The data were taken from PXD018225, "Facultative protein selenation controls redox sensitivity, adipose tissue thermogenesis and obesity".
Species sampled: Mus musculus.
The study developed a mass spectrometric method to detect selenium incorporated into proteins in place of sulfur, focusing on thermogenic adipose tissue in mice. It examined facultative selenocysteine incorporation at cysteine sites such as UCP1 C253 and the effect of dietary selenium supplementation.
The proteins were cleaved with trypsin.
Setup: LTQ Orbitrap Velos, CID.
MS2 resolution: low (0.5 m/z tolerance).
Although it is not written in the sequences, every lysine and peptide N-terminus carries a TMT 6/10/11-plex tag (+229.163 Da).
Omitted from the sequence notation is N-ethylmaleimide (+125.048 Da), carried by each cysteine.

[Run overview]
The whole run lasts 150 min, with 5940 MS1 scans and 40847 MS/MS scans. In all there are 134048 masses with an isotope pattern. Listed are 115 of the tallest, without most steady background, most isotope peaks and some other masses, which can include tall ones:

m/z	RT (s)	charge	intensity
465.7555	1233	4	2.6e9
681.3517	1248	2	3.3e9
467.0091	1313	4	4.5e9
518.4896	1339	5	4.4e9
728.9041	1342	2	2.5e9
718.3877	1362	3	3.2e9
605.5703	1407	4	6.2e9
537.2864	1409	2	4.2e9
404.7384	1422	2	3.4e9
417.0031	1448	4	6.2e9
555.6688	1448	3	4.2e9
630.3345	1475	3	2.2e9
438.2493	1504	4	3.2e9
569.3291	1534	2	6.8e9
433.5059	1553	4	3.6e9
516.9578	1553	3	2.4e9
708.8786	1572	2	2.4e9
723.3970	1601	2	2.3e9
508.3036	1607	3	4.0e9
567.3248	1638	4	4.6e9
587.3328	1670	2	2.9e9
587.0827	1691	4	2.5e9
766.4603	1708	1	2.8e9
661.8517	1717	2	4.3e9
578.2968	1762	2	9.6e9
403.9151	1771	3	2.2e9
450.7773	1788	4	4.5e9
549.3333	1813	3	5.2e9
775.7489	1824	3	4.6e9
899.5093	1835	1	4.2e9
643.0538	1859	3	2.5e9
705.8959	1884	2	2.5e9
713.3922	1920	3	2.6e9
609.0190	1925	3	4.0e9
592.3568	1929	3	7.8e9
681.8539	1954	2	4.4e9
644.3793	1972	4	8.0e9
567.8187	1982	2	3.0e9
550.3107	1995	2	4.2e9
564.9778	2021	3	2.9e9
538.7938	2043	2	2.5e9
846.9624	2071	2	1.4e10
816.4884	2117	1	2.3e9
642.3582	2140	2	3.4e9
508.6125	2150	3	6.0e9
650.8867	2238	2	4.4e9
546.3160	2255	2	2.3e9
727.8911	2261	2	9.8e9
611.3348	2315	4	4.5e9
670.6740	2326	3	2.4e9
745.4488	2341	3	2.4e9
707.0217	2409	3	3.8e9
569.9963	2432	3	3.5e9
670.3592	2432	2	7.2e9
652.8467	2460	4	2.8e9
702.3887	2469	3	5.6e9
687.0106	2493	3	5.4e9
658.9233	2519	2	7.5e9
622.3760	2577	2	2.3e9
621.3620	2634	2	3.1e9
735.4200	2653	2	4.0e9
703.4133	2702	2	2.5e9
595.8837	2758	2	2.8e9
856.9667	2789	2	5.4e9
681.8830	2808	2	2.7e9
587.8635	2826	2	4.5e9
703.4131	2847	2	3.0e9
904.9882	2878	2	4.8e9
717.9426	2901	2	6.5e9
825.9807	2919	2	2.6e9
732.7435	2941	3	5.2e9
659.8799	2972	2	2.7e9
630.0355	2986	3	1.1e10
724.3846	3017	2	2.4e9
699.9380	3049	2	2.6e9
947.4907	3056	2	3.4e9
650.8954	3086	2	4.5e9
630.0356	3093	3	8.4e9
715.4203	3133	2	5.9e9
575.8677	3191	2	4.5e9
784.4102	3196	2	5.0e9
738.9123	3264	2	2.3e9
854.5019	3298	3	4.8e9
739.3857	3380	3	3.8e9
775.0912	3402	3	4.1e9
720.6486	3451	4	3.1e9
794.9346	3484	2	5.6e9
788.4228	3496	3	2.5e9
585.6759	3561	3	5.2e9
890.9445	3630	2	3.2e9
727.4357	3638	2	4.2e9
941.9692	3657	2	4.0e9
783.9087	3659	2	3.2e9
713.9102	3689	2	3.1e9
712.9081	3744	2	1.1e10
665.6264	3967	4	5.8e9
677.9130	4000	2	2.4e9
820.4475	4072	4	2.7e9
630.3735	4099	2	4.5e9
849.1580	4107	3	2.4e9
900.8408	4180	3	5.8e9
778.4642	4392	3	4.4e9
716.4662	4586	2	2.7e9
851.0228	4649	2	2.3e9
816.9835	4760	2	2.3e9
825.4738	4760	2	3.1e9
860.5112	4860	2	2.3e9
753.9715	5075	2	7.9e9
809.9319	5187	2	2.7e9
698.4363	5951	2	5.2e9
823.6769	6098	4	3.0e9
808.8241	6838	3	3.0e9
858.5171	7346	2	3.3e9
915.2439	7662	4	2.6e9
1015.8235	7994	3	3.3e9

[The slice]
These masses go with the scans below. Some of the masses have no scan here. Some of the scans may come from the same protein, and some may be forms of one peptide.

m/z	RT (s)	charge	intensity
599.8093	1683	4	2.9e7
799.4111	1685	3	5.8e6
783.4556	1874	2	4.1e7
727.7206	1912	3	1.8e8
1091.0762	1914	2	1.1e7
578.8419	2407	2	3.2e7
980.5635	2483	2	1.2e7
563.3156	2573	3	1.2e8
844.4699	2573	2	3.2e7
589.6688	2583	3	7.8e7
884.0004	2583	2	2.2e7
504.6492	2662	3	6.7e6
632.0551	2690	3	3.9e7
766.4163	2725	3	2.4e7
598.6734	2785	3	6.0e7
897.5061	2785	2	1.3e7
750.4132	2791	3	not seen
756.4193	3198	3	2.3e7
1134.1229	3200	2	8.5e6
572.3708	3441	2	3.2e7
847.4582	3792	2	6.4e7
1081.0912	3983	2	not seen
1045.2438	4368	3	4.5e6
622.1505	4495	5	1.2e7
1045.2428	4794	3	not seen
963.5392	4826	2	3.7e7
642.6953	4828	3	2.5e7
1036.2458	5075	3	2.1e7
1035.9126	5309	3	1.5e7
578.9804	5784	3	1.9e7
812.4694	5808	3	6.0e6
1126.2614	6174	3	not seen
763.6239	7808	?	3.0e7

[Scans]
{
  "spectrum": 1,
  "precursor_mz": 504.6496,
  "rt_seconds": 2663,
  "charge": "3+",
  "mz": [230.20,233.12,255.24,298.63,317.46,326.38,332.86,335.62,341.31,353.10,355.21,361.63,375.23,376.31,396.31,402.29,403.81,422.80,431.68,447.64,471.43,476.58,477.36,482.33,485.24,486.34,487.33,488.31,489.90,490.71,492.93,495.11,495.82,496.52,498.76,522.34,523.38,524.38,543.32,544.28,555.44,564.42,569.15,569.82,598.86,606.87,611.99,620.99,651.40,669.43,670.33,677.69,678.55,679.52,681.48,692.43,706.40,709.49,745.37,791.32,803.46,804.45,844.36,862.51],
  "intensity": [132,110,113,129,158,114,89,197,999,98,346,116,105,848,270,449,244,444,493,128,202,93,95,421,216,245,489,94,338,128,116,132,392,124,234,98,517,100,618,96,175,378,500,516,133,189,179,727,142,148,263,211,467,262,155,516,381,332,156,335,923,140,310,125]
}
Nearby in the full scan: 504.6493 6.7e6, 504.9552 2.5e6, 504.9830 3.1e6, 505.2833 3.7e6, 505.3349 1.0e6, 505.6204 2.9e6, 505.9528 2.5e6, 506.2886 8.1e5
Peptide call: RLPIPYGTLPR, probability 0.99
Source protein: Sodium channel protein type 7 subunit alpha (Scn7a, B1AYL1)
Assignments: 355.21 (b_4(2+)); 402.29 (y_7(2+)); 403.81 (b_5(2+)); 471.43 (a_2); 485.24 (b_6(2+)); 486.34 (y_4); 543.32 (y_5); 544.28 (y_5 13C); 620.99 (b_9(2+)); 669.43 (b_10(2+)); 706.40 (y_6); 709.49 (b_4); 803.46 (y_7); 804.45 (y_7 13C)

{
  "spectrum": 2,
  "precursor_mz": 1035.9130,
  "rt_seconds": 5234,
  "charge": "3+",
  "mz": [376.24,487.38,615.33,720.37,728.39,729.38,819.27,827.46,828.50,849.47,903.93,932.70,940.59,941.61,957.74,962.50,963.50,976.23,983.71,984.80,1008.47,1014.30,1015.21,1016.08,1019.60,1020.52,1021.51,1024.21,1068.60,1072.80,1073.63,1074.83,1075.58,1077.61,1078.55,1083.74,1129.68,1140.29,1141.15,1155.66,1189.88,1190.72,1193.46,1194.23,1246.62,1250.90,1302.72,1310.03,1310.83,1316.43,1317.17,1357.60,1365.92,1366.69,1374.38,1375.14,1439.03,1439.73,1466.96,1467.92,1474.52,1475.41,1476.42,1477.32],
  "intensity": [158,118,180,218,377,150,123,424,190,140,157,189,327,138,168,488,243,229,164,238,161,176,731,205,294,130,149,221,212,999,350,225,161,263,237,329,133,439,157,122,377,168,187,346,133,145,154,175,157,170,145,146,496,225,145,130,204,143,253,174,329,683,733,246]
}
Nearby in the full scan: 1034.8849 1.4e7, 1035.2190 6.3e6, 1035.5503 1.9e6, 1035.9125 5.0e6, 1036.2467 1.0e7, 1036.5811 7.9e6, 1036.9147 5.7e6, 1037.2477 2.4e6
Peptide call: EQQIVIQSSGGLSKDDIENMVK, probability 0.99
Source protein: Stress-70 protein, mitochondrial (Hspa9, P38647)
Assignments: 376.24 (y_1); 487.38 (b_2); 615.33 (b_3); 720.37 (y_4); 728.39 (b_4); 729.38 (b_4 13C); 827.46 (b_5); 828.50 (b_5 13C); 849.47 (y_5); 903.93 (y_12(2+)); 932.70 (y_13(2+)); 940.59 (b_6); 941.61 (b_6 13C); 957.74 (b_14(2+)); 962.50 (y_6); 963.50 (y_6 13C); 976.23 (y_14(2+)); 1015.21 (b_15(2+)); 1019.60 (y_15(2+)); 1068.60 (b_7); 1072.80 (b_16(2+)); 1077.61 (y_7); 1083.74 (y_16(2+)); 1140.29 (y_17(2+)); 1155.66 (b_8); 1189.88 (y_18(2+)); 1250.90 (b_19(2+)); 1316.43 (b_20(2+)); 1365.92 (b_21(2+)); 1374.38 (y_21(2+))

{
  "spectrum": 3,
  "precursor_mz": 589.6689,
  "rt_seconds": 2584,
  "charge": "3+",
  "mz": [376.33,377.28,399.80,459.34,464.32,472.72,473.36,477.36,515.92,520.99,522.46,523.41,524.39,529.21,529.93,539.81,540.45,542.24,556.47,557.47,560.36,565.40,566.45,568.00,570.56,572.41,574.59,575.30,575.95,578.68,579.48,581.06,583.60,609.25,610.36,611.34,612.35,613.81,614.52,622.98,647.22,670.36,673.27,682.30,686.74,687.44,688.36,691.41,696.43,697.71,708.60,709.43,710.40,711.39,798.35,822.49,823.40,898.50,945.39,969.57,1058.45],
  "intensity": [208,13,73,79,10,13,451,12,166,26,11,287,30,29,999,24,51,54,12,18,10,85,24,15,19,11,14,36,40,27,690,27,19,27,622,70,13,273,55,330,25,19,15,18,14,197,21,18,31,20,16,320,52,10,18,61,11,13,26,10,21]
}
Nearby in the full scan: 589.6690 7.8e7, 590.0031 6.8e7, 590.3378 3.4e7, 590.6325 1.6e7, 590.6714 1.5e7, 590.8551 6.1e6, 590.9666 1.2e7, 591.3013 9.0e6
Peptide call: THSDQFLVSFK, probability 0.99
Source protein: ATP synthase F(1) complex subunit gamma, mitochondrial (Atp5f1c, Q91VR2)
Assignments: 376.33 (y_1); 377.28 (y_1 13C); 399.80 (b_5(2+)); 473.36 (b_6(2+)); 523.41 (y_2); 524.39 (y_2 13C); 529.93 (b_7(2+)); 540.45 (y_7-H2O(2+)); 579.48 (b_8(2+)); 610.36 (y_3); 611.34 (y_3 13C); 613.81 (b_9-H2O(2+)); 622.98 (b_9(2+)); 687.44 (b_10-H2O(2+)); 696.43 (b_10(2+)); 709.43 (y_4); 710.40 (y_4 13C); 822.49 (y_5); 823.40 (y_5 13C); 945.39 (b_6); 1058.45 (b_7)

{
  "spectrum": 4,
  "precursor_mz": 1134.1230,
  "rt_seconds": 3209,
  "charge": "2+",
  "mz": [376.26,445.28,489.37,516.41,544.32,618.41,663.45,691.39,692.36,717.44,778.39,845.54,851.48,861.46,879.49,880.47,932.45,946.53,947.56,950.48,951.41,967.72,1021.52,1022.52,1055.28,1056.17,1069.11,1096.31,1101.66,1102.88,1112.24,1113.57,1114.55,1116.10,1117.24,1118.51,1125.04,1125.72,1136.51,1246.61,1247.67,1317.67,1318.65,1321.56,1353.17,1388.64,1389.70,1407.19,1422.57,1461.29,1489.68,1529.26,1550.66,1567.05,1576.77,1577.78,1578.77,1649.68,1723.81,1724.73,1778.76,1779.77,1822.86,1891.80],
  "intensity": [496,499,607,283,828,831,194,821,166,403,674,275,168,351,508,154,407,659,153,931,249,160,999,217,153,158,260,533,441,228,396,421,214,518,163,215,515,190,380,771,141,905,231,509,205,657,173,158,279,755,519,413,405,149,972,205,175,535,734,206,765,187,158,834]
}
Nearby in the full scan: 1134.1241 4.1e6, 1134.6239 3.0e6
Peptide call: SQVFSTAADGQTQVEIK, probability 0.99
Source protein: Stress-70 protein, mitochondrial (Hspa9, P38647)
Assignments: 376.26 (y_1); 445.28 (b_2); 489.37 (y_2); 516.41 (a_3); 544.32 (b_3); 618.41 (y_3); 663.45 (a_4); 691.39 (b_4); 692.36 (b_4 13C); 717.44 (y_4); 778.39 (b_5); 845.54 (y_5); 851.48 (a_6); 861.46 (b_6-H2O); 879.49 (b_6); 880.47 (b_6 13C); 932.45 (b_7-H2O); 946.53 (y_6); 947.56 (y_6 13C); 950.48 (b_7); 951.41 (b_7 13C); 1021.52 (b_8); 1022.52 (b_8 13C); 1118.51 (b_9-H2O); 1125.04 (precursor-H2O(2+)); 1136.51 (b_9); 1246.61 (y_9); 1247.67 (y_9 13C); 1317.67 (y_10); 1318.65 (y_10 13C); 1321.56 (b_11); 1388.64 (y_11); 1389.70 (y_11 13C); 1422.57 (b_12); 1489.68 (y_12); 1550.66 (b_13); 1576.77 (y_13); 1577.78 (y_13 13C); 1649.68 (b_14); 1723.81 (y_14); 1724.73 (y_14 13C); 1778.76 (b_15); 1779.77 (b_15 13C); 1822.86 (y_15); 1891.80 (b_16)

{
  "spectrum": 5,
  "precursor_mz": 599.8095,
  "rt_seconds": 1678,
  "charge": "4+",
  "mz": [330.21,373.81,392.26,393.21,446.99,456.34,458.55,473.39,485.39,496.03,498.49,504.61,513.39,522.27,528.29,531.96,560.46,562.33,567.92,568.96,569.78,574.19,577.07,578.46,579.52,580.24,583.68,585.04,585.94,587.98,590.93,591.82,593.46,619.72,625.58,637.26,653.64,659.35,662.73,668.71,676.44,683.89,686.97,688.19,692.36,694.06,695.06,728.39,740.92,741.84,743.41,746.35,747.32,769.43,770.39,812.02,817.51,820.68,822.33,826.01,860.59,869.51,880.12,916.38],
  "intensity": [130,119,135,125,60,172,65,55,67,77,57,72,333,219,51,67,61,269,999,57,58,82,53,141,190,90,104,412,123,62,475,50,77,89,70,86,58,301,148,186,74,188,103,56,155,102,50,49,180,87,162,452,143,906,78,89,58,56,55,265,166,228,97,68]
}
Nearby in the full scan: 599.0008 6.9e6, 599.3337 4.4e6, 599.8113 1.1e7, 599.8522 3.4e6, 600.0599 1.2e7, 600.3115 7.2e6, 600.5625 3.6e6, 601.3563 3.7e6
Peptide call: SPAAARPQDGWNGLSHEAFR, probability 0.99
Source protein: Stress-70 protein, mitochondrial (Hspa9, P38647)
Assignments: 330.21 (y_5(2+)); 373.81 (y_6(2+)); 392.26 (b_6(2+)); 485.39 (b_3); 522.27 (y_4); 562.33 (b_9(2+)); 590.93 (b_10(2+) or y_15(3+)); 637.26 (y_11(2+)); 659.35 (y_5); 683.89 (b_11(2+)); 728.39 (y_6-H2O); 740.92 (b_12(2+)); 746.35 (y_6); 747.32 (y_6 13C); 769.43 (b_13(2+)); 826.01 (b_14(2+)); 860.59 (b_15-H2O(2+)); 869.51 (b_15(2+)); 916.38 (y_8)

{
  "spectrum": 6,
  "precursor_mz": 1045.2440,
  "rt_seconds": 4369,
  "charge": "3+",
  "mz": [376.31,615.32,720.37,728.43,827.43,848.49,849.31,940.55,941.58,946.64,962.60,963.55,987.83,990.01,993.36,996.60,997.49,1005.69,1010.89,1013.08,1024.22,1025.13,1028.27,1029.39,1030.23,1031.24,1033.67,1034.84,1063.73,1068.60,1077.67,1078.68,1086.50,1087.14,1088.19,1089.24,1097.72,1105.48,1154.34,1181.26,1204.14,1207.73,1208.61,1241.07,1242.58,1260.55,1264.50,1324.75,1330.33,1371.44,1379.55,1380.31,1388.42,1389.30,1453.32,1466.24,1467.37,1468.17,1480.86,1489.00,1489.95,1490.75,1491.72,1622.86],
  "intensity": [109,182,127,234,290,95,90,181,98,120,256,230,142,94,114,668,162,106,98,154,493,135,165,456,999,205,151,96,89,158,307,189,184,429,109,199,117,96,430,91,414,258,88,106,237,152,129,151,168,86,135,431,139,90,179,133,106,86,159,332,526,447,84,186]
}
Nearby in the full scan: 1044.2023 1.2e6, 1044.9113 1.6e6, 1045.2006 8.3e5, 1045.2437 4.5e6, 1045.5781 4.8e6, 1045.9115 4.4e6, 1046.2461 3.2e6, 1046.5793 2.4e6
Against scan 2, the neutral mass is about 27.99 Da heavier. Shared peaks include that scan's b_4, b_5, b_6, b_7, y_1, y_4, y_6 and y_7. Shifted by that mass, divided by the ion's charge: scan 2's b_15(2+) to 1029.39, b_16(2+) to 1086.50, b_20(2+) to 1330.33, y_13(2+) to 946.64, y_14(2+) to 990.01.
Peptide call: EQQIVIQSSGGLS(fo)KDDIENMVK, probability 0.75; else EQQIVIQSS(fo)GGLSKDDIENMVK, probability 0.05
Same sequence; the site is what is uncertain.
Source protein: Stress-70 protein, mitochondrial (Hspa9, P38647), if the peptide is right
Assignments, assuming the first: 376.31 (y_1); 615.32 (b_3); 720.37 (y_4); 728.43 (b_4); 827.43 (b_5); 940.55 (b_6); 941.58 (b_6 13C); 946.64 (y_13(2+)); 962.60 (y_6); 990.01 (y_14(2+)); 1029.39 (b_15(2+)); 1033.67 (y_15(2+)); 1068.60 (b_7); 1077.67 (y_7); 1078.68 (y_7 13C); 1086.50 (b_16(2+)); 1097.72 (y_16(2+)); 1154.34 (y_17(2+)); 1204.14 (y_18(2+)); 1207.73 (b_18(2+)); 1242.58 (b_9); 1260.55 (y_19(2+)); 1330.33 (b_20(2+)); 1388.42 (y_21(2+))

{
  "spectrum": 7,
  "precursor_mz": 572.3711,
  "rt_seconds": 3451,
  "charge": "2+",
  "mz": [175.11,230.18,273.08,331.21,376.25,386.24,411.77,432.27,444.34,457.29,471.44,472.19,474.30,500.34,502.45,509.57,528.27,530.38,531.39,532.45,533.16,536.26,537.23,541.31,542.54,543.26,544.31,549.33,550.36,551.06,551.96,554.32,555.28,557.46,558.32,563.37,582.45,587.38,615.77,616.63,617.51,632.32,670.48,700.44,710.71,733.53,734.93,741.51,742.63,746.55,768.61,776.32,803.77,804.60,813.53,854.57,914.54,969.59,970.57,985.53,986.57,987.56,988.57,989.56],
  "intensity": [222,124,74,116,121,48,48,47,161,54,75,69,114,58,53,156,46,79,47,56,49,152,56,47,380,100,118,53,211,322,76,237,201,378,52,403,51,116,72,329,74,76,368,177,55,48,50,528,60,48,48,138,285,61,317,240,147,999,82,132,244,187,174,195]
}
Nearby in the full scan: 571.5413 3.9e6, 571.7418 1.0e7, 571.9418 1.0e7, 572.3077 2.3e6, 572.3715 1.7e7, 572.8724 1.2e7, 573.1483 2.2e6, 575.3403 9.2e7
Peptide call: TLLLAIDR, probability 0.99
Source protein: SID1 transmembrane family member 2 (Sidt2, Q8CIF6)
Assignments: 175.11 (y_1); 273.08 (y_2-NH3); 331.21 (b_1); 386.24 (y_3-NH3); 444.34 (b_2); 457.29 (y_4-NH3); 474.30 (y_4); 557.46 (b_3); 558.32 (b_3 13C); 563.37 (precursor-H2O(2+)); 587.38 (y_5); 670.48 (b_4); 700.44 (y_6); 741.51 (b_5); 742.63 (b_5 13C); 813.53 (y_7); 854.57 (b_6); 969.59 (b_7); 970.57 (b_7 13C)

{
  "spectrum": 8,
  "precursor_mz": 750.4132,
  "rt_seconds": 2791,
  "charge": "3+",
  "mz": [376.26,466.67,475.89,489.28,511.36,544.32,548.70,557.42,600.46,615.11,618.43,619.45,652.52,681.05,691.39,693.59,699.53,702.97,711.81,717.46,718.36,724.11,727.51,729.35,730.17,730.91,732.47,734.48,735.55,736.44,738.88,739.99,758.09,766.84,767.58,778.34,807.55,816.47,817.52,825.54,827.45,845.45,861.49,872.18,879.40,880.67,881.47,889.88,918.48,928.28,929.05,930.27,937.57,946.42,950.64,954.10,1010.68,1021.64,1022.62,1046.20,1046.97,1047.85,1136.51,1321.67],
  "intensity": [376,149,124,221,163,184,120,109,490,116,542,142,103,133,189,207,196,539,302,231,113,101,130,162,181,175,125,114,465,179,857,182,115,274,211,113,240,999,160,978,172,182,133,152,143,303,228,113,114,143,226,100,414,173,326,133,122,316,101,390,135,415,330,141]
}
Compared with scan 4, the neutral mass is about 18.01 Da lighter. The peaks in common include scan 4's b_8, b_9, b_11, y_1, y_2, y_3, y_4 and y_5.
Peptide call: SQVFSTAADGQT(-h2o)QVEIK, probability 0.60; else SQVFSTAAD(-h2o)GQTQVEIK, probability 0.20
Same sequence; the site is what is uncertain.
Source protein: Stress-70 protein, mitochondrial (Hspa9, P38647)
Assignments, assuming the first: 376.26 (y_1); 489.28 (y_2); 511.36 (b_8(2+)); 544.32 (b_3); 557.42 (y_8(2+)); 615.11 (y_9(2+)); 618.43 (y_3); 619.45 (y_3 13C); 652.52 (b_11-H2O(2+)); 691.39 (b_4); 699.53 (y_4-H2O); 702.97 (b_12(2+)); 717.46 (y_4); 718.36 (y_4 13C); 758.09 (b_13-H2O(2+)); 766.84 (b_13(2+)); 778.34 (b_5); 807.55 (b_14-H2O(2+)); 816.47 (b_14(2+)); 827.45 (y_5-H2O); 845.45 (y_5); 861.49 (b_6-H2O); 872.18 (b_15-H2O(2+)); 879.40 (b_6); 880.67 (b_15(2+)); 937.57 (b_16(2+)); 950.64 (b_7); 1021.64 (b_8); 1022.62 (b_8 13C); 1136.51 (b_9); 1321.67 (b_11)

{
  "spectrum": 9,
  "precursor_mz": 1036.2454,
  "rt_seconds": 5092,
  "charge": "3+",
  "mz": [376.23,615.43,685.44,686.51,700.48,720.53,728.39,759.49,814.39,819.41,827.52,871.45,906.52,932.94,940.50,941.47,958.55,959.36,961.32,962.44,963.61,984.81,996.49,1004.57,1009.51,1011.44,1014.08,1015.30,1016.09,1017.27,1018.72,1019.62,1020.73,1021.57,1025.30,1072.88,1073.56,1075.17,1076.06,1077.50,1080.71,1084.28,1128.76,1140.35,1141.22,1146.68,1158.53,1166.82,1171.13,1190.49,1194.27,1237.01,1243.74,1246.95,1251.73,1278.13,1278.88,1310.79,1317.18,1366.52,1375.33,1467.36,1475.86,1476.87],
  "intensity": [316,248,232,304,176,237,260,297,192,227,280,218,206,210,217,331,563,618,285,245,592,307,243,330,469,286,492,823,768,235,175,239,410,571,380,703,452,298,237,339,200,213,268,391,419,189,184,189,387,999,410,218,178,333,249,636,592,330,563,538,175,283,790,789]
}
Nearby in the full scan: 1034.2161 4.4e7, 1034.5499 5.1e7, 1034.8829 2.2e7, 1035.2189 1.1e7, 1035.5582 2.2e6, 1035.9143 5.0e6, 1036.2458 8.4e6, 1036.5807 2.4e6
Peptide call: EQQIVIQSSGGLSKDDIENMVK isolated at M+1, probability 0.40; else EQQIVIQ(deam)SSGGLSKDDIENMVK, probability 0.40
Either deamidation, or the instrument picked a heavier isotope.
Source protein: Stress-70 protein, mitochondrial (Hspa9, P38647), if the peptide is right
Assignments, assuming the first: 376.23 (y_1); 615.43 (b_3); 700.48 (a_4); 720.53 (y_4); 728.39 (b_4); 827.52 (b_5); 932.94 (y_13(2+)); 940.50 (b_6); 1015.30 (b_15(2+)); 1019.62 (y_15(2+)); 1072.88 (b_16(2+)); 1077.50 (y_7); 1140.35 (y_17(2+))

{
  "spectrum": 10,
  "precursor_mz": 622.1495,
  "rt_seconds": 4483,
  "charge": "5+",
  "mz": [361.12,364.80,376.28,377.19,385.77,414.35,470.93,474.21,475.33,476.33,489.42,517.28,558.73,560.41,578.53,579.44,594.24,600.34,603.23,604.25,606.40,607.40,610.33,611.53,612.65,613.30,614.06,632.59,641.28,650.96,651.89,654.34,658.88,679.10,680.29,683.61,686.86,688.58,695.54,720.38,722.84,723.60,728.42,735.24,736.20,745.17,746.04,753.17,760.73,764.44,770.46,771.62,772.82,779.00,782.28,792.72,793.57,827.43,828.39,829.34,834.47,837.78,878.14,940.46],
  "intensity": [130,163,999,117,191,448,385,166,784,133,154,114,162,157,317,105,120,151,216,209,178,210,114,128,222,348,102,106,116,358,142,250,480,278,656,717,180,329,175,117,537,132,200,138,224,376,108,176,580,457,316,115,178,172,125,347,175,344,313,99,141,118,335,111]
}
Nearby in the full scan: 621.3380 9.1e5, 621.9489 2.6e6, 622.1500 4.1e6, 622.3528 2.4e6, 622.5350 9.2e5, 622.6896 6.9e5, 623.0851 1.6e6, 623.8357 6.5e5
Peptide call: EQQIVIQSSGGLSKDDIENMVK isolated at M+1, probability 0.85
Source protein: Stress-70 protein, mitochondrial (Hspa9, P38647)
Assignments: 376.28 (y_1); 377.19 (y_1 13C); 475.33 (y_2); 476.33 (y_2 13C); 606.40 (y_3); 679.10 (b_11(2+)); 680.29 (y_15(3+)); 720.38 (y_4); 722.84 (y_16(3+)); 728.42 (b_4); 760.73 (y_17(3+)); 779.00 (b_13(2+)); 827.43 (b_5); 940.46 (b_6)

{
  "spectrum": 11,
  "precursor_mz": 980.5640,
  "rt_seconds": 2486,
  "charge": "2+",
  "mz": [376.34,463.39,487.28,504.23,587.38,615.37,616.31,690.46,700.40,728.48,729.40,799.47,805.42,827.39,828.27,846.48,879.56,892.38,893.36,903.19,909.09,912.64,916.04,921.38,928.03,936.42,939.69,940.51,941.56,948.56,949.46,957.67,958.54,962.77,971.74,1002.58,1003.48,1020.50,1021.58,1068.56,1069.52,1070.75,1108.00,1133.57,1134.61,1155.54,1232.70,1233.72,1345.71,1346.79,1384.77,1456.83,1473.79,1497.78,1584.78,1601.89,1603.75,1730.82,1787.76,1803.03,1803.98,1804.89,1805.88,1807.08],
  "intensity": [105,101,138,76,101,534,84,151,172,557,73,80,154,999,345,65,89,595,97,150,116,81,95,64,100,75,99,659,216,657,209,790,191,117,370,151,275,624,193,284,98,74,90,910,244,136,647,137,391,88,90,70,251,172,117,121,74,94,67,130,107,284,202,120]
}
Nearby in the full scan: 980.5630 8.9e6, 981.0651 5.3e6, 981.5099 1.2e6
Against scan 2, the neutral mass is about 1145.60 Da lighter. The peaks in common include scan 2's b_2, b_3, b_4, b_5, b_6, b_7, b_8 and y_1.
Peptide call: EQQIVIQSS(fo)GGLSK, probability 0.90
Source protein: Stress-70 protein, mitochondrial (Hspa9, P38647)
Assignments: 376.34 (y_1); 463.39 (y_2); 487.28 (b_2); 587.38 (a_3); 615.37 (b_3); 690.46 (y_5); 700.40 (a_4); 728.48 (b_4); 729.40 (b_4 13C); 799.47 (a_5); 805.42 (y_6); 827.39 (b_5); 828.27 (b_5 13C); 892.38 (y_7); 893.36 (y_7 13C); 940.51 (b_6); 941.56 (b_6 13C); 971.74 (precursor-H2O(2+)); 1002.58 (y_8-H2O); 1003.48 (y_8-NH3); 1020.50 (y_8); 1021.58 (y_8 13C); 1068.56 (b_7); 1069.52 (b_7 13C); 1133.57 (y_9); 1134.61 (y_9 13C); 1155.54 (b_8); 1232.70 (y_10); 1233.72 (y_10 13C); 1345.71 (y_11); 1346.79 (y_11 13C); 1384.77 (b_11); 1456.83 (y_12-NH3); 1473.79 (y_12); 1497.78 (b_12); 1584.78 (b_13); 1601.89 (y_13)

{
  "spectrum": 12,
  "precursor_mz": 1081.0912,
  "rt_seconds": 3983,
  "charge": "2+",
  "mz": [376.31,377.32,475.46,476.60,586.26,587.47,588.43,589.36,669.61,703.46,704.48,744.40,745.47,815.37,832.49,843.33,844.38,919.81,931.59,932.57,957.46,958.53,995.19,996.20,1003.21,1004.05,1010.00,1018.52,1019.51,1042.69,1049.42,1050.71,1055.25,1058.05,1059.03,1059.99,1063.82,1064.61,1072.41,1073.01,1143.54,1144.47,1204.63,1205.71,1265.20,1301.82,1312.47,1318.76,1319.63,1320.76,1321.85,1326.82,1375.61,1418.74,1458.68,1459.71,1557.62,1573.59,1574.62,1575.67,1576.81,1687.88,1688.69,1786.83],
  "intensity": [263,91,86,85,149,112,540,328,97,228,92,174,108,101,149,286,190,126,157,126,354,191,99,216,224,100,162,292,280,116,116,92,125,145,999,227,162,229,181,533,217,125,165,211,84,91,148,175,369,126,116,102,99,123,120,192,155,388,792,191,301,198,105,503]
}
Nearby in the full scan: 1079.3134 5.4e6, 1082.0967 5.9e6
Peptide call: NNQGTVNWSVEDIVK, probability 0.99
Source protein: Importin subunit alpha-1 (Kpna2, P52293)
Assignments: 376.31 (y_1); 377.32 (y_1 13C); 475.46 (y_2); 586.26 (b_3); 588.43 (y_3); 703.46 (y_4); 704.48 (y_4 13C); 744.40 (b_5); 745.47 (b_5 13C); 815.37 (a_6 or y_5-NH3); 832.49 (y_5); 843.33 (b_6); 844.38 (b_6 13C); 931.59 (y_6); 957.46 (b_7); 958.53 (b_7 13C); 1018.52 (y_7); 1073.01 (precursor-NH3(2+)); 1143.54 (b_8); 1144.47 (b_8 13C); 1204.63 (y_8); 1318.76 (y_9); 1458.68 (b_11); 1573.59 (b_12)

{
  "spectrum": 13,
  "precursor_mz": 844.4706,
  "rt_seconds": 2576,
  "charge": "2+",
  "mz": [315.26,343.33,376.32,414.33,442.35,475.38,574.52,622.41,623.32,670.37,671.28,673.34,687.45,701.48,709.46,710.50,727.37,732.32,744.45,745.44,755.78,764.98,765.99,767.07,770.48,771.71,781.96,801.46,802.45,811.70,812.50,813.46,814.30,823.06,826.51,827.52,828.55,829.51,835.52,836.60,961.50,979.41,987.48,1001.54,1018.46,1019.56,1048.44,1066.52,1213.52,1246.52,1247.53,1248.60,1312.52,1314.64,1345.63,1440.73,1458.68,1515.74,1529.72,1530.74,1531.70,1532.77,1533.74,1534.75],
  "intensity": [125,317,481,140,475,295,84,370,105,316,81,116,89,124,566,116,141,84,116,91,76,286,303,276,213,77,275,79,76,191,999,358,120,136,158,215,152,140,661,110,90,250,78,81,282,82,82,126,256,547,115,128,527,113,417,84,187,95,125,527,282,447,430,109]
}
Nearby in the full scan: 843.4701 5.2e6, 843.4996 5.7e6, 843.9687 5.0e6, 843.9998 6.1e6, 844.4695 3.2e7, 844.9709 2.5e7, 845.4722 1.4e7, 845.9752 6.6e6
Peptide call: LVCGDHSFVK, probability 0.99
Source protein: Interferon-activable protein 205-A (Ifi205a, Q8CGE8) (or a close relative)
Assignments: 315.26 (a_1); 343.33 (b_1); 376.32 (y_1); 414.33 (a_2); 442.35 (b_2); 475.38 (y_2); 622.41 (y_3); 623.32 (y_3 13C); 670.37 (b_3); 671.28 (b_3 13C); 673.34 (y_9(2+)); 709.46 (y_4); 710.50 (y_4 13C); 727.37 (b_4); 835.52 (precursor-H2O(2+)); 961.50 (y_6 or b_6-H2O); 979.41 (b_6); 1001.54 (y_7-NH3); 1018.46 (y_7); 1019.56 (y_7 13C); 1048.44 (b_7-H2O); 1066.52 (b_7); 1213.52 (b_8); 1246.52 (y_8); 1247.53 (y_8 13C); 1312.52 (b_9); 1345.63 (y_9)

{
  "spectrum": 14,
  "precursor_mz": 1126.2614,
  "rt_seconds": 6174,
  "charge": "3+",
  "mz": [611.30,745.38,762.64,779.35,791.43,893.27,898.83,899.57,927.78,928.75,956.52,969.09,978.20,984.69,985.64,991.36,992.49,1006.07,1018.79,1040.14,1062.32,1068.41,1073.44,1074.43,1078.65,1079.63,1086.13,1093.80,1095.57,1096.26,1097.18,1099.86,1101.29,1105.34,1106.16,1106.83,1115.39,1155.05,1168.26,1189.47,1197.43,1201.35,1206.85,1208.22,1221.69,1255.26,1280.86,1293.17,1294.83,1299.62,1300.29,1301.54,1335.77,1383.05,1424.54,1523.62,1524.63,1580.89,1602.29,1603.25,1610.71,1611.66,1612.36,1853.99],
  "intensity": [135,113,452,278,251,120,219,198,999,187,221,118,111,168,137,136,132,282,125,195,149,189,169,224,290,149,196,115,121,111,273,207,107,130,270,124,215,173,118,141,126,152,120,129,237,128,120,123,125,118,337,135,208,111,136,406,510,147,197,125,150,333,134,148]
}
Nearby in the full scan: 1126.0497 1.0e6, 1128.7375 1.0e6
Peptide call: MTAMDNASKN(deam)ASDMIDKLTLTFNR, probability 0.90
Source protein: ATP synthase F(1) complex subunit gamma, mitochondrial (Atp5f1c, Q91VR2)
Assignments: 611.30 (y_8(2+)); 762.64 (b_10(2+)); 779.35 (b_5); 893.27 (b_6); 898.83 (b_13(2+)); 927.78 (y_14(2+)); 1068.41 (b_23(3+)); 1078.65 (b_16(2+)); 1221.69 (y_8); 1299.62 (y_19(2+)); 1523.62 (b_10); 1580.89 (y_11); 1602.29 (b_23(2+)); 1853.99 (y_14)

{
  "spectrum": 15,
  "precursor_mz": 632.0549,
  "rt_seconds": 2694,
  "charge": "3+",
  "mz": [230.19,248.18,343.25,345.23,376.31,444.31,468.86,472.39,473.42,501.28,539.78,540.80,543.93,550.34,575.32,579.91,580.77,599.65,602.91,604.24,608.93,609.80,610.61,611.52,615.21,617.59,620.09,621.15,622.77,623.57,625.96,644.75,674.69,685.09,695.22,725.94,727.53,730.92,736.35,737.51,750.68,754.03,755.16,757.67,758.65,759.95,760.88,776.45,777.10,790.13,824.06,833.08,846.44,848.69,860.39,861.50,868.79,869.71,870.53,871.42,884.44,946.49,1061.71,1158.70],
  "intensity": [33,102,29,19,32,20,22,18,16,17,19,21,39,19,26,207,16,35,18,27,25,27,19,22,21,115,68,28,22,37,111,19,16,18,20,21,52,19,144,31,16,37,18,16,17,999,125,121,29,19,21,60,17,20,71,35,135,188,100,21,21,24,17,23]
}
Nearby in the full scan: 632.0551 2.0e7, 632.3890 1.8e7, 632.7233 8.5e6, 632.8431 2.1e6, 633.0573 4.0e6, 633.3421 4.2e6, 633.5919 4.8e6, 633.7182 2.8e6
Peptide call: ITYEPITTTLKR, probability 0.99
Source protein: Sodium channel protein type 7 subunit alpha (Scn7a, B1AYL1)
Assignments: 343.25 (b_1); 444.31 (b_2); 579.91 (y_8(2+)); 725.94 (y_10(2+)); 736.35 (b_4); 737.51 (b_4 13C); 776.45 (y_11(2+)); 860.39 (b_11(2+)); 946.49 (b_6); 1158.70 (y_8)

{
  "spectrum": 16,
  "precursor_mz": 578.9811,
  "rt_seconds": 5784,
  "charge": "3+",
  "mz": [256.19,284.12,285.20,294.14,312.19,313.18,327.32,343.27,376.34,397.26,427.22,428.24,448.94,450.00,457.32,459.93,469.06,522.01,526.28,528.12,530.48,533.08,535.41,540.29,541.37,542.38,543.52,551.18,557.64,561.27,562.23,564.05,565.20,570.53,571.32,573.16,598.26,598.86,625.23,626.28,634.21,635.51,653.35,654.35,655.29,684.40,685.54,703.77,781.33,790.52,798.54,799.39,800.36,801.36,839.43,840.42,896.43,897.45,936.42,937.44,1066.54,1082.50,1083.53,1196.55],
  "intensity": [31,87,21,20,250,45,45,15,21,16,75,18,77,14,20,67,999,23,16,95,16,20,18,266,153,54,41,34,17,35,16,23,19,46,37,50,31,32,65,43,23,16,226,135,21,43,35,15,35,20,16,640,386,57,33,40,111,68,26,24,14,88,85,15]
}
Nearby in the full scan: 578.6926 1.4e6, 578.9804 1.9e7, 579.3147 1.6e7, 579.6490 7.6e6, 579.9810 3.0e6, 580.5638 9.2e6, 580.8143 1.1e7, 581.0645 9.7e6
Peptide call: ICIDPWLLDHR, probability 0.99
Source protein: E3 ubiquitin-protein ligase RNF149 (Rnf149, Q3U2C5)
Assignments: 294.14 (y_2-H2O); 312.19 (y_2); 327.32 (y_5(2+)); 343.27 (b_1); 427.22 (y_3); 428.24 (y_3 13C); 448.94 (b_5(2+)); 469.06 (y_7(2+)); 540.29 (y_4); 571.32 (b_2); 598.26 (b_7(2+)); 653.35 (y_5); 684.40 (b_3); 799.39 (b_4); 800.36 (b_4 13C); 839.43 (y_6); 896.43 (b_5); 897.45 (b_5 13C); 936.42 (y_7); 1082.50 (b_6)

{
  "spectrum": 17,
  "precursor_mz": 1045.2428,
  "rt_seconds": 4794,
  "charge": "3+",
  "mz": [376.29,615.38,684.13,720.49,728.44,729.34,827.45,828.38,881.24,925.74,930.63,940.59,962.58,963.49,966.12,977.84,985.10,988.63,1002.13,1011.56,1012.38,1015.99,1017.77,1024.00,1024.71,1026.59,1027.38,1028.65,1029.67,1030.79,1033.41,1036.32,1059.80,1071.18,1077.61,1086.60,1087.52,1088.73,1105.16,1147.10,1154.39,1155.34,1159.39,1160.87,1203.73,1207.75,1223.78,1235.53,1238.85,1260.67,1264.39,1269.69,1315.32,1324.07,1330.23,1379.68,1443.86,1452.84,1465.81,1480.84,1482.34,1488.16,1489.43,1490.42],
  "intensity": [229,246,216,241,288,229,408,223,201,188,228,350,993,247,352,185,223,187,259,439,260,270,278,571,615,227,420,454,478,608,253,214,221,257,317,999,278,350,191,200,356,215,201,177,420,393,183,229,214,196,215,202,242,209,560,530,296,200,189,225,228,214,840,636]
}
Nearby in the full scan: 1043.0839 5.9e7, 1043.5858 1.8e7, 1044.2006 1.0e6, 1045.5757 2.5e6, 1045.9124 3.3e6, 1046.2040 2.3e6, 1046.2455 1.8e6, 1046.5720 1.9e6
Peptide call: EQQIVIQSS(fo)GGLSKDDIENMVK, probability 0.30; else EQQIVIQSSGGLS(fo)KDDIENMVK, probability 0.30; else EQQIVIQS(fo)SGGLSKDDIENMVK, probability 0.25
Same sequence; the site is what is uncertain.
Source protein: Stress-70 protein, mitochondrial (Hspa9, P38647)
Assignments, assuming the first: 376.29 (y_1); 615.38 (b_3); 720.49 (y_4); 728.44 (b_4); 827.45 (b_5); 828.38 (b_5 13C); 940.59 (b_6); 962.58 (y_6); 963.49 (y_6 13C); 1077.61 (y_7); 1086.60 (b_16(2+)); 1154.39 (y_17(2+)); 1203.73 (y_18(2+)); 1207.75 (b_18(2+)); 1260.67 (y_19(2+)); 1315.32 (y_20-H2O(2+)); 1330.23 (b_20(2+)); 1379.68 (b_21(2+)); 1480.84 (b_12-NH3)

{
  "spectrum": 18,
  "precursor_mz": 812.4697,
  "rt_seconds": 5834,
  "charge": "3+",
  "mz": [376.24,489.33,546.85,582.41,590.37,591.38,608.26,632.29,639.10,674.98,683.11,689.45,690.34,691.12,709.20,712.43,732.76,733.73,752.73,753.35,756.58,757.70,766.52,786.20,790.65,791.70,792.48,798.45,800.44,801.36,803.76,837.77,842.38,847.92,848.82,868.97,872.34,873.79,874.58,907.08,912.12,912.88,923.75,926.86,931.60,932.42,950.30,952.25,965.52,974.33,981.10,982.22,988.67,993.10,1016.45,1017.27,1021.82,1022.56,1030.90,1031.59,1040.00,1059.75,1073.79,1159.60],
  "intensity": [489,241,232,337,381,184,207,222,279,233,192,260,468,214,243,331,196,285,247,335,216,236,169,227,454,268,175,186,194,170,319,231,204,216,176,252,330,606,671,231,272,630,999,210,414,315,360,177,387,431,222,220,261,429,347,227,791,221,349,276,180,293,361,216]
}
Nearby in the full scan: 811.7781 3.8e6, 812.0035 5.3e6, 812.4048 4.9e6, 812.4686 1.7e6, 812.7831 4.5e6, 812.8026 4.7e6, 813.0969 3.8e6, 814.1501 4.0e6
Peptide call: SPYIPPHAALCLEVTLK, probability 0.99
Source protein: Peptidyl-prolyl cis-trans isomerase FKBP8 (Fkbp8, O35465)
Assignments: 376.24 (y_1); 489.33 (y_2); 546.85 (b_8(2+)); 582.41 (b_9(2+)); 590.37 (y_3); 591.38 (y_3 13C); 639.10 (b_10(2+)); 674.98 (y_15(3+)); 689.45 (y_4); 690.34 (b_4); 753.35 (b_11(2+)); 800.44 (y_5-H2O or b_12-H2O(2+)); 873.79 (y_13(2+) or b_13(2+)); 923.75 (b_14(2+)); 931.60 (y_6); 932.42 (y_6 13C); 974.33 (b_15(2+)); 1030.90 (b_16(2+)); 1159.60 (y_7)

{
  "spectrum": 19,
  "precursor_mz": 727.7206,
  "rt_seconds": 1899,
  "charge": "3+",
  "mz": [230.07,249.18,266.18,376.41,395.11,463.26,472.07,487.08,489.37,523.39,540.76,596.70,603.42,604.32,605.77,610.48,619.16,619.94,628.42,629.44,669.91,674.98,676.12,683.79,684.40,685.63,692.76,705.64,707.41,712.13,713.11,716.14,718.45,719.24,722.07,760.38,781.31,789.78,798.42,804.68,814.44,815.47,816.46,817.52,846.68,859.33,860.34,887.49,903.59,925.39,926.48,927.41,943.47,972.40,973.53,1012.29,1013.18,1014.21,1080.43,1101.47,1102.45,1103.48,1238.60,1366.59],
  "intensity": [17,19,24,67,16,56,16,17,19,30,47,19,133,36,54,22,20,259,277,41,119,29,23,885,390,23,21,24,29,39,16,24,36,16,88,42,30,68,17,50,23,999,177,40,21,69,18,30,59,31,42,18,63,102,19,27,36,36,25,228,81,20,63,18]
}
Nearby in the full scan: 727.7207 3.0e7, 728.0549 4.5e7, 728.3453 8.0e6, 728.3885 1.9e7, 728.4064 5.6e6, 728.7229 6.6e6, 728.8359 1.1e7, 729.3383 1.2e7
Peptide call: SCSQVLEHQPDNIK, probability 0.99
Source protein: Peptidyl-prolyl cis-trans isomerase FKBP8 (Fkbp8, O35465)
Assignments: 376.41 (y_1); 489.37 (y_2); 603.42 (y_3); 619.94 (b_8(2+)); 683.79 (b_9(2+)); 718.45 (y_4); 722.07 (precursor-H2O(3+)); 760.38 (b_4); 789.78 (b_11(2+)); 815.47 (y_5); 816.46 (y_5 13C); 859.33 (b_5); 860.34 (b_5 13C); 903.59 (b_13(2+)); 926.48 (y_6-NH3); 927.41 (y_6-NH3 13C); 943.47 (y_6); 972.40 (b_6); 973.53 (b_6 13C); 1080.43 (y_7); 1101.47 (b_7); 1102.45 (b_7 13C); 1238.60 (b_8); 1366.59 (b_9)

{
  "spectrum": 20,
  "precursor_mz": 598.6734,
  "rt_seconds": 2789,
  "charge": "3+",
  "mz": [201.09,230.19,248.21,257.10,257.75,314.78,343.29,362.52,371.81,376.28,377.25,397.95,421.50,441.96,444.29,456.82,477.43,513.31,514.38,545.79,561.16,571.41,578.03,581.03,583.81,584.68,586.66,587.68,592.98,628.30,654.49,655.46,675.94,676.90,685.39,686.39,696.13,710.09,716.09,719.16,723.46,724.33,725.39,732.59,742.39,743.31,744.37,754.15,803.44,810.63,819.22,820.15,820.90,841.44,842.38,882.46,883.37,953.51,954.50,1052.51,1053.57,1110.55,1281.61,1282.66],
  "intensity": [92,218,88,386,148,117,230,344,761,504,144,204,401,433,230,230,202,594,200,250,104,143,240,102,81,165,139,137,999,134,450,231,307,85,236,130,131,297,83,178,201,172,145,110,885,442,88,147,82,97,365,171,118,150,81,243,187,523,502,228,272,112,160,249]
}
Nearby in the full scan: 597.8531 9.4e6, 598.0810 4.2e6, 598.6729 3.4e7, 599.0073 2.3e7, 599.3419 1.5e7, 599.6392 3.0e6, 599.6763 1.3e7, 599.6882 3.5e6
Peptide call: TLPLCAVGGDHK, probability 0.99
Source protein: Nucleoporin Nup37 (Nup37, Q9CWU9)
Assignments: 257.10 (y_2(2+)); 314.78 (y_3(2+)); 343.29 (y_4(2+)); 371.81 (y_5(2+)); 376.28 (y_1); 377.25 (y_1 13C); 421.50 (y_6(2+)); 441.96 (b_5(2+)); 444.29 (b_2); 456.82 (y_7(2+)); 477.43 (b_6(2+)); 513.31 (y_2); 514.38 (y_2 13C); 583.81 (b_9(2+)); 592.98 (precursor-H2O(3+)); 628.30 (y_3); 654.49 (b_4); 655.46 (b_4 13C); 675.94 (y_10(2+)); 685.39 (y_4); 686.39 (y_4 13C); 710.09 (b_11(2+)); 732.59 (y_11(2+)); 742.39 (y_5); 743.31 (y_5 13C); 841.44 (y_6); 842.38 (y_6 13C); 882.46 (b_5); 953.51 (b_6); 1052.51 (b_7); 1281.61 (b_10)

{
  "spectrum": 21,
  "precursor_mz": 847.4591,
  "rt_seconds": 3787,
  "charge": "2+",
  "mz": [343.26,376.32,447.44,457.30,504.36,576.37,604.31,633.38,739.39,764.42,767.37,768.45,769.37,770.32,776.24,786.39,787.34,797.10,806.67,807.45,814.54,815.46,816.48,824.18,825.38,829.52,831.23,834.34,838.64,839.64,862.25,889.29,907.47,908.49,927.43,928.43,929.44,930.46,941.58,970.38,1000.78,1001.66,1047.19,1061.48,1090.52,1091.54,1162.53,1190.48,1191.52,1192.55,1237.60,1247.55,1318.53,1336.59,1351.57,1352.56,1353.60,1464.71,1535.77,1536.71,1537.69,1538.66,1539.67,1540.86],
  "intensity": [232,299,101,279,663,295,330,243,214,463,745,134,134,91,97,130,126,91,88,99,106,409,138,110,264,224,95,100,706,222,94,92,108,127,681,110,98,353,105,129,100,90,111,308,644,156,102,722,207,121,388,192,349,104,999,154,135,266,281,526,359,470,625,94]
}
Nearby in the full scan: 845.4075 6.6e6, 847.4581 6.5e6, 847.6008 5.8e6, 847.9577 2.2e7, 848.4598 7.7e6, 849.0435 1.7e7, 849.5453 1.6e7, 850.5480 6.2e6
Peptide call: INFYYMEGAK, probability 0.99
Source protein: Sodium channel protein type 7 subunit alpha (Scn7a, B1AYL1)
Assignments: 343.26 (b_1); 376.32 (y_1); 457.30 (b_2); 504.36 (y_3); 576.37 (a_3); 604.31 (b_3); 633.38 (y_4); 739.39 (a_4); 764.42 (y_5); 767.37 (b_4); 768.45 (b_4 13C); 838.64 (precursor-H2O(2+)); 927.43 (y_6); 928.43 (y_6 13C); 930.46 (b_5); 1061.48 (b_6); 1090.52 (y_7); 1091.54 (y_7 13C); 1162.53 (a_7); 1190.48 (b_7); 1191.52 (b_7 13C); 1237.60 (y_8); 1247.55 (b_8); 1318.53 (b_9); 1351.57 (y_9); 1352.56 (y_9 13C)

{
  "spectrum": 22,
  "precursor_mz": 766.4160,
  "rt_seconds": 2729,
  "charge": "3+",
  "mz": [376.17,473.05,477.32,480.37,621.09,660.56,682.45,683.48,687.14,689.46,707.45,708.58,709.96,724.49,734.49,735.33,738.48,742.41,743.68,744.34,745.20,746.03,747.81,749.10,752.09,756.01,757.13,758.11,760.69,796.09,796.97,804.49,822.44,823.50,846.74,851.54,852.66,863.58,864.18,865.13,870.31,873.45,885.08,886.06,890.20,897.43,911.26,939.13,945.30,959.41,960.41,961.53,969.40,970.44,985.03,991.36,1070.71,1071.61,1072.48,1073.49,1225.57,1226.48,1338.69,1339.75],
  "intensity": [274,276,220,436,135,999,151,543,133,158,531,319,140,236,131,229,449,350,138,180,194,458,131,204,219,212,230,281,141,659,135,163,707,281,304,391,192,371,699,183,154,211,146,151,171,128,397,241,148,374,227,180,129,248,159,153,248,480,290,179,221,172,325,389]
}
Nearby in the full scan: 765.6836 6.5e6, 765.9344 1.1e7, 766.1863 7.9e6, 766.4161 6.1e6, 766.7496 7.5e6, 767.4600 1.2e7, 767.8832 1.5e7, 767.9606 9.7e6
Peptide call: VEAVNMAE(-h2o)GIIHDTETK, probability 0.70
Source protein: Stress-70 protein, mitochondrial (Hspa9, P38647), if the peptide is right
Assignments: 376.17 (y_1); 477.32 (y_2); 480.37 (y_6(2+)); 689.46 (y_4-H2O); 707.45 (y_4); 708.58 (y_4 13C); 738.48 (b_12(2+)); 742.41 (b_5); 760.69 (precursor-H2O(3+)); 796.09 (b_13(2+)); 804.49 (y_5-H2O); 822.44 (y_5); 823.50 (y_5 13C); 846.74 (b_14(2+)); 873.45 (b_6); 885.08 (y_14(2+)); 911.26 (b_15(2+)); 959.41 (y_6); 960.41 (y_6 13C); 985.03 (y_16(2+)); 1225.57 (b_10); 1226.48 (b_10 13C); 1338.69 (b_11)

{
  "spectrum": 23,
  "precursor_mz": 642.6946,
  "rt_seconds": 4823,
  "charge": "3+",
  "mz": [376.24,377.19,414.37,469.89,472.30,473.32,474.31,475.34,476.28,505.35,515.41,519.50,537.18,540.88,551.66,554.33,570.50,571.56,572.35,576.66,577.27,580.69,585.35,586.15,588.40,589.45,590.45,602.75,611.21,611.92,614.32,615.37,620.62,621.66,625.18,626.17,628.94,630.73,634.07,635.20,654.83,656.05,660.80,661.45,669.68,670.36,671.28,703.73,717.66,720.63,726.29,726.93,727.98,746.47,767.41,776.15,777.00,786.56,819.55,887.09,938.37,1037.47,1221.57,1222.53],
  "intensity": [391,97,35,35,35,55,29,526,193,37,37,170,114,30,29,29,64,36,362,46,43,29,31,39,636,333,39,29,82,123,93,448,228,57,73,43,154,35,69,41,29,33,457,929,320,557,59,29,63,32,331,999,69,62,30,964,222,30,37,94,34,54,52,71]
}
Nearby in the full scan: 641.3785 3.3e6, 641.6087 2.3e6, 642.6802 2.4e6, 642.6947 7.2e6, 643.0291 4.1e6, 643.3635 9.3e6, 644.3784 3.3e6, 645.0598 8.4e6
Peptide call: YEFPDGVDSVIVK, probability 0.99
Source protein: SID1 transmembrane family member 2 (Sidt2, Q8CIF6)
Assignments: 376.24 (y_1); 377.19 (y_1 13C); 469.89 (b_6(2+)); 475.34 (y_2); 476.28 (y_2 13C); 519.50 (b_7(2+)); 570.50 (y_3-H2O); 588.40 (y_3); 611.21 (b_9-H2O(2+)); 620.62 (b_9(2+) or y_10-H2O(2+)); 660.80 (b_10-H2O(2+)); 669.68 (b_10(2+)); 726.29 (b_11(2+)); 776.15 (b_12(2+)); 938.37 (b_6); 1037.47 (b_7); 1221.57 (b_9-H2O)

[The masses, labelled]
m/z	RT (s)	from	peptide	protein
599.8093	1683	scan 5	SPAAARPQDGWNGLSHEAFR	Hspa9
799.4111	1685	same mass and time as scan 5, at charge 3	SPAAARPQDGWNGLSHEAFR	Hspa9
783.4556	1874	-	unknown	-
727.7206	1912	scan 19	SCSQVLEHQPDNIK	Fkbp8
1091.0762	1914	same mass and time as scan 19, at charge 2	SCSQVLEHQPDNIK	Fkbp8
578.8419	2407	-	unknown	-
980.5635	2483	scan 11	EQQIVIQSS(fo)GGLSK	Hspa9
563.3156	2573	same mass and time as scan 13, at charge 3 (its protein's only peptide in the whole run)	LVCGDHSFVK	Ifi205a (or a close relative) (rests on one peptide)
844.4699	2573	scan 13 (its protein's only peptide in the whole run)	LVCGDHSFVK	Ifi205a (or a close relative) (rests on one peptide)
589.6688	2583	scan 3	THSDQFLVSFK	Atp5f1c
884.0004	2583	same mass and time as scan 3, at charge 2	THSDQFLVSFK	Atp5f1c
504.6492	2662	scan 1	RLPIPYGTLPR	Scn7a
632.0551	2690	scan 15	ITYEPITTTLKR	Scn7a
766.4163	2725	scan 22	VEAVNMAE(-h2o)GIIHDTETK (uncertain)	Hspa9, if the peptide is right
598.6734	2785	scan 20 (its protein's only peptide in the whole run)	TLPLCAVGGDHK	Nup37 (rests on one peptide)
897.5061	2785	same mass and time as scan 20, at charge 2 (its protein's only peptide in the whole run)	TLPLCAVGGDHK	Nup37 (rests on one peptide)
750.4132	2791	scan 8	SQVFSTAADGQT(-h2o)QVEIK (site uncertain)	Hspa9
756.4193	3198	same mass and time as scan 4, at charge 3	SQVFSTAADGQTQVEIK	Hspa9
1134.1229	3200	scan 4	SQVFSTAADGQTQVEIK	Hspa9
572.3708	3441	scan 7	TLLLAIDR	Sidt2
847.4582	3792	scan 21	INFYYMEGAK	Scn7a
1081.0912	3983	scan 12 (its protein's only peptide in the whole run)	NNQGTVNWSVEDIVK	Kpna2 (rests on one peptide)
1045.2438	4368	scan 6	EQQIVIQSSGGLS(fo)KDDIENMVK (uncertain)	Hspa9, if the peptide is right
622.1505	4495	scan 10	EQQIVIQSSGGLSKDDIENMVK isolated at M+1	Hspa9
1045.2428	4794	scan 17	EQQIVIQSS(fo)GGLSKDDIENMVK (site uncertain)	Hspa9
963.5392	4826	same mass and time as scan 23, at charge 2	YEFPDGVDSVIVK	Sidt2
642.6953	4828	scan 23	YEFPDGVDSVIVK	Sidt2
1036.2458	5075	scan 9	EQQIVIQSSGGLSKDDIENMVK isolated at M+1 (only a guess)	Hspa9, if the peptide is right
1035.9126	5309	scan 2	EQQIVIQSSGGLSKDDIENMVK	Hspa9
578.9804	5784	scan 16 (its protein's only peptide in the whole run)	ICIDPWLLDHR	Rnf149 (rests on one peptide)
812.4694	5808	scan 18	SPYIPPHAALCLEVTLK	Fkbp8
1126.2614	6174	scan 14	MTAMDNASKN(deam)ASDMIDKLTLTFNR	Atp5f1c
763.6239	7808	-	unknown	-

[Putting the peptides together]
- Scans 1, 15 and 21: 3 peptides of Sodium channel protein type 7 subunit alpha (Scn7a, B1AYL1). These scans cover residues 50-60, 294-303 and 1611-1622 of its 1681 residues.
- Scans 2, 4, 5, 8, 10, 11 and 17: 4 peptides of Stress-70 protein, mitochondrial (Hspa9, P38647). These scans cover residues 20-39, 469-485 and 542-563 of its 679 residues. Scans 6, 9 and 22 may belong here too.
- Scans 3 and 14: 2 peptides of ATP synthase F(1) complex subunit gamma, mitochondrial (Atp5f1c, Q91VR2). These scans cover residues 144-154 and 254-277 of its 298 residues.
- Scans 7 and 23: 2 peptides of SID1 transmembrane family member 2 (Sidt2, Q8CIF6). These scans cover residues 176-188 and 326-333 of its 832 residues.
- Scans 18 and 19: 2 peptides of Peptidyl-prolyl cis-trans isomerase FKBP8 (Fkbp8, O35465). These scans cover residues 175-191 and 284-297 of its 402 residues.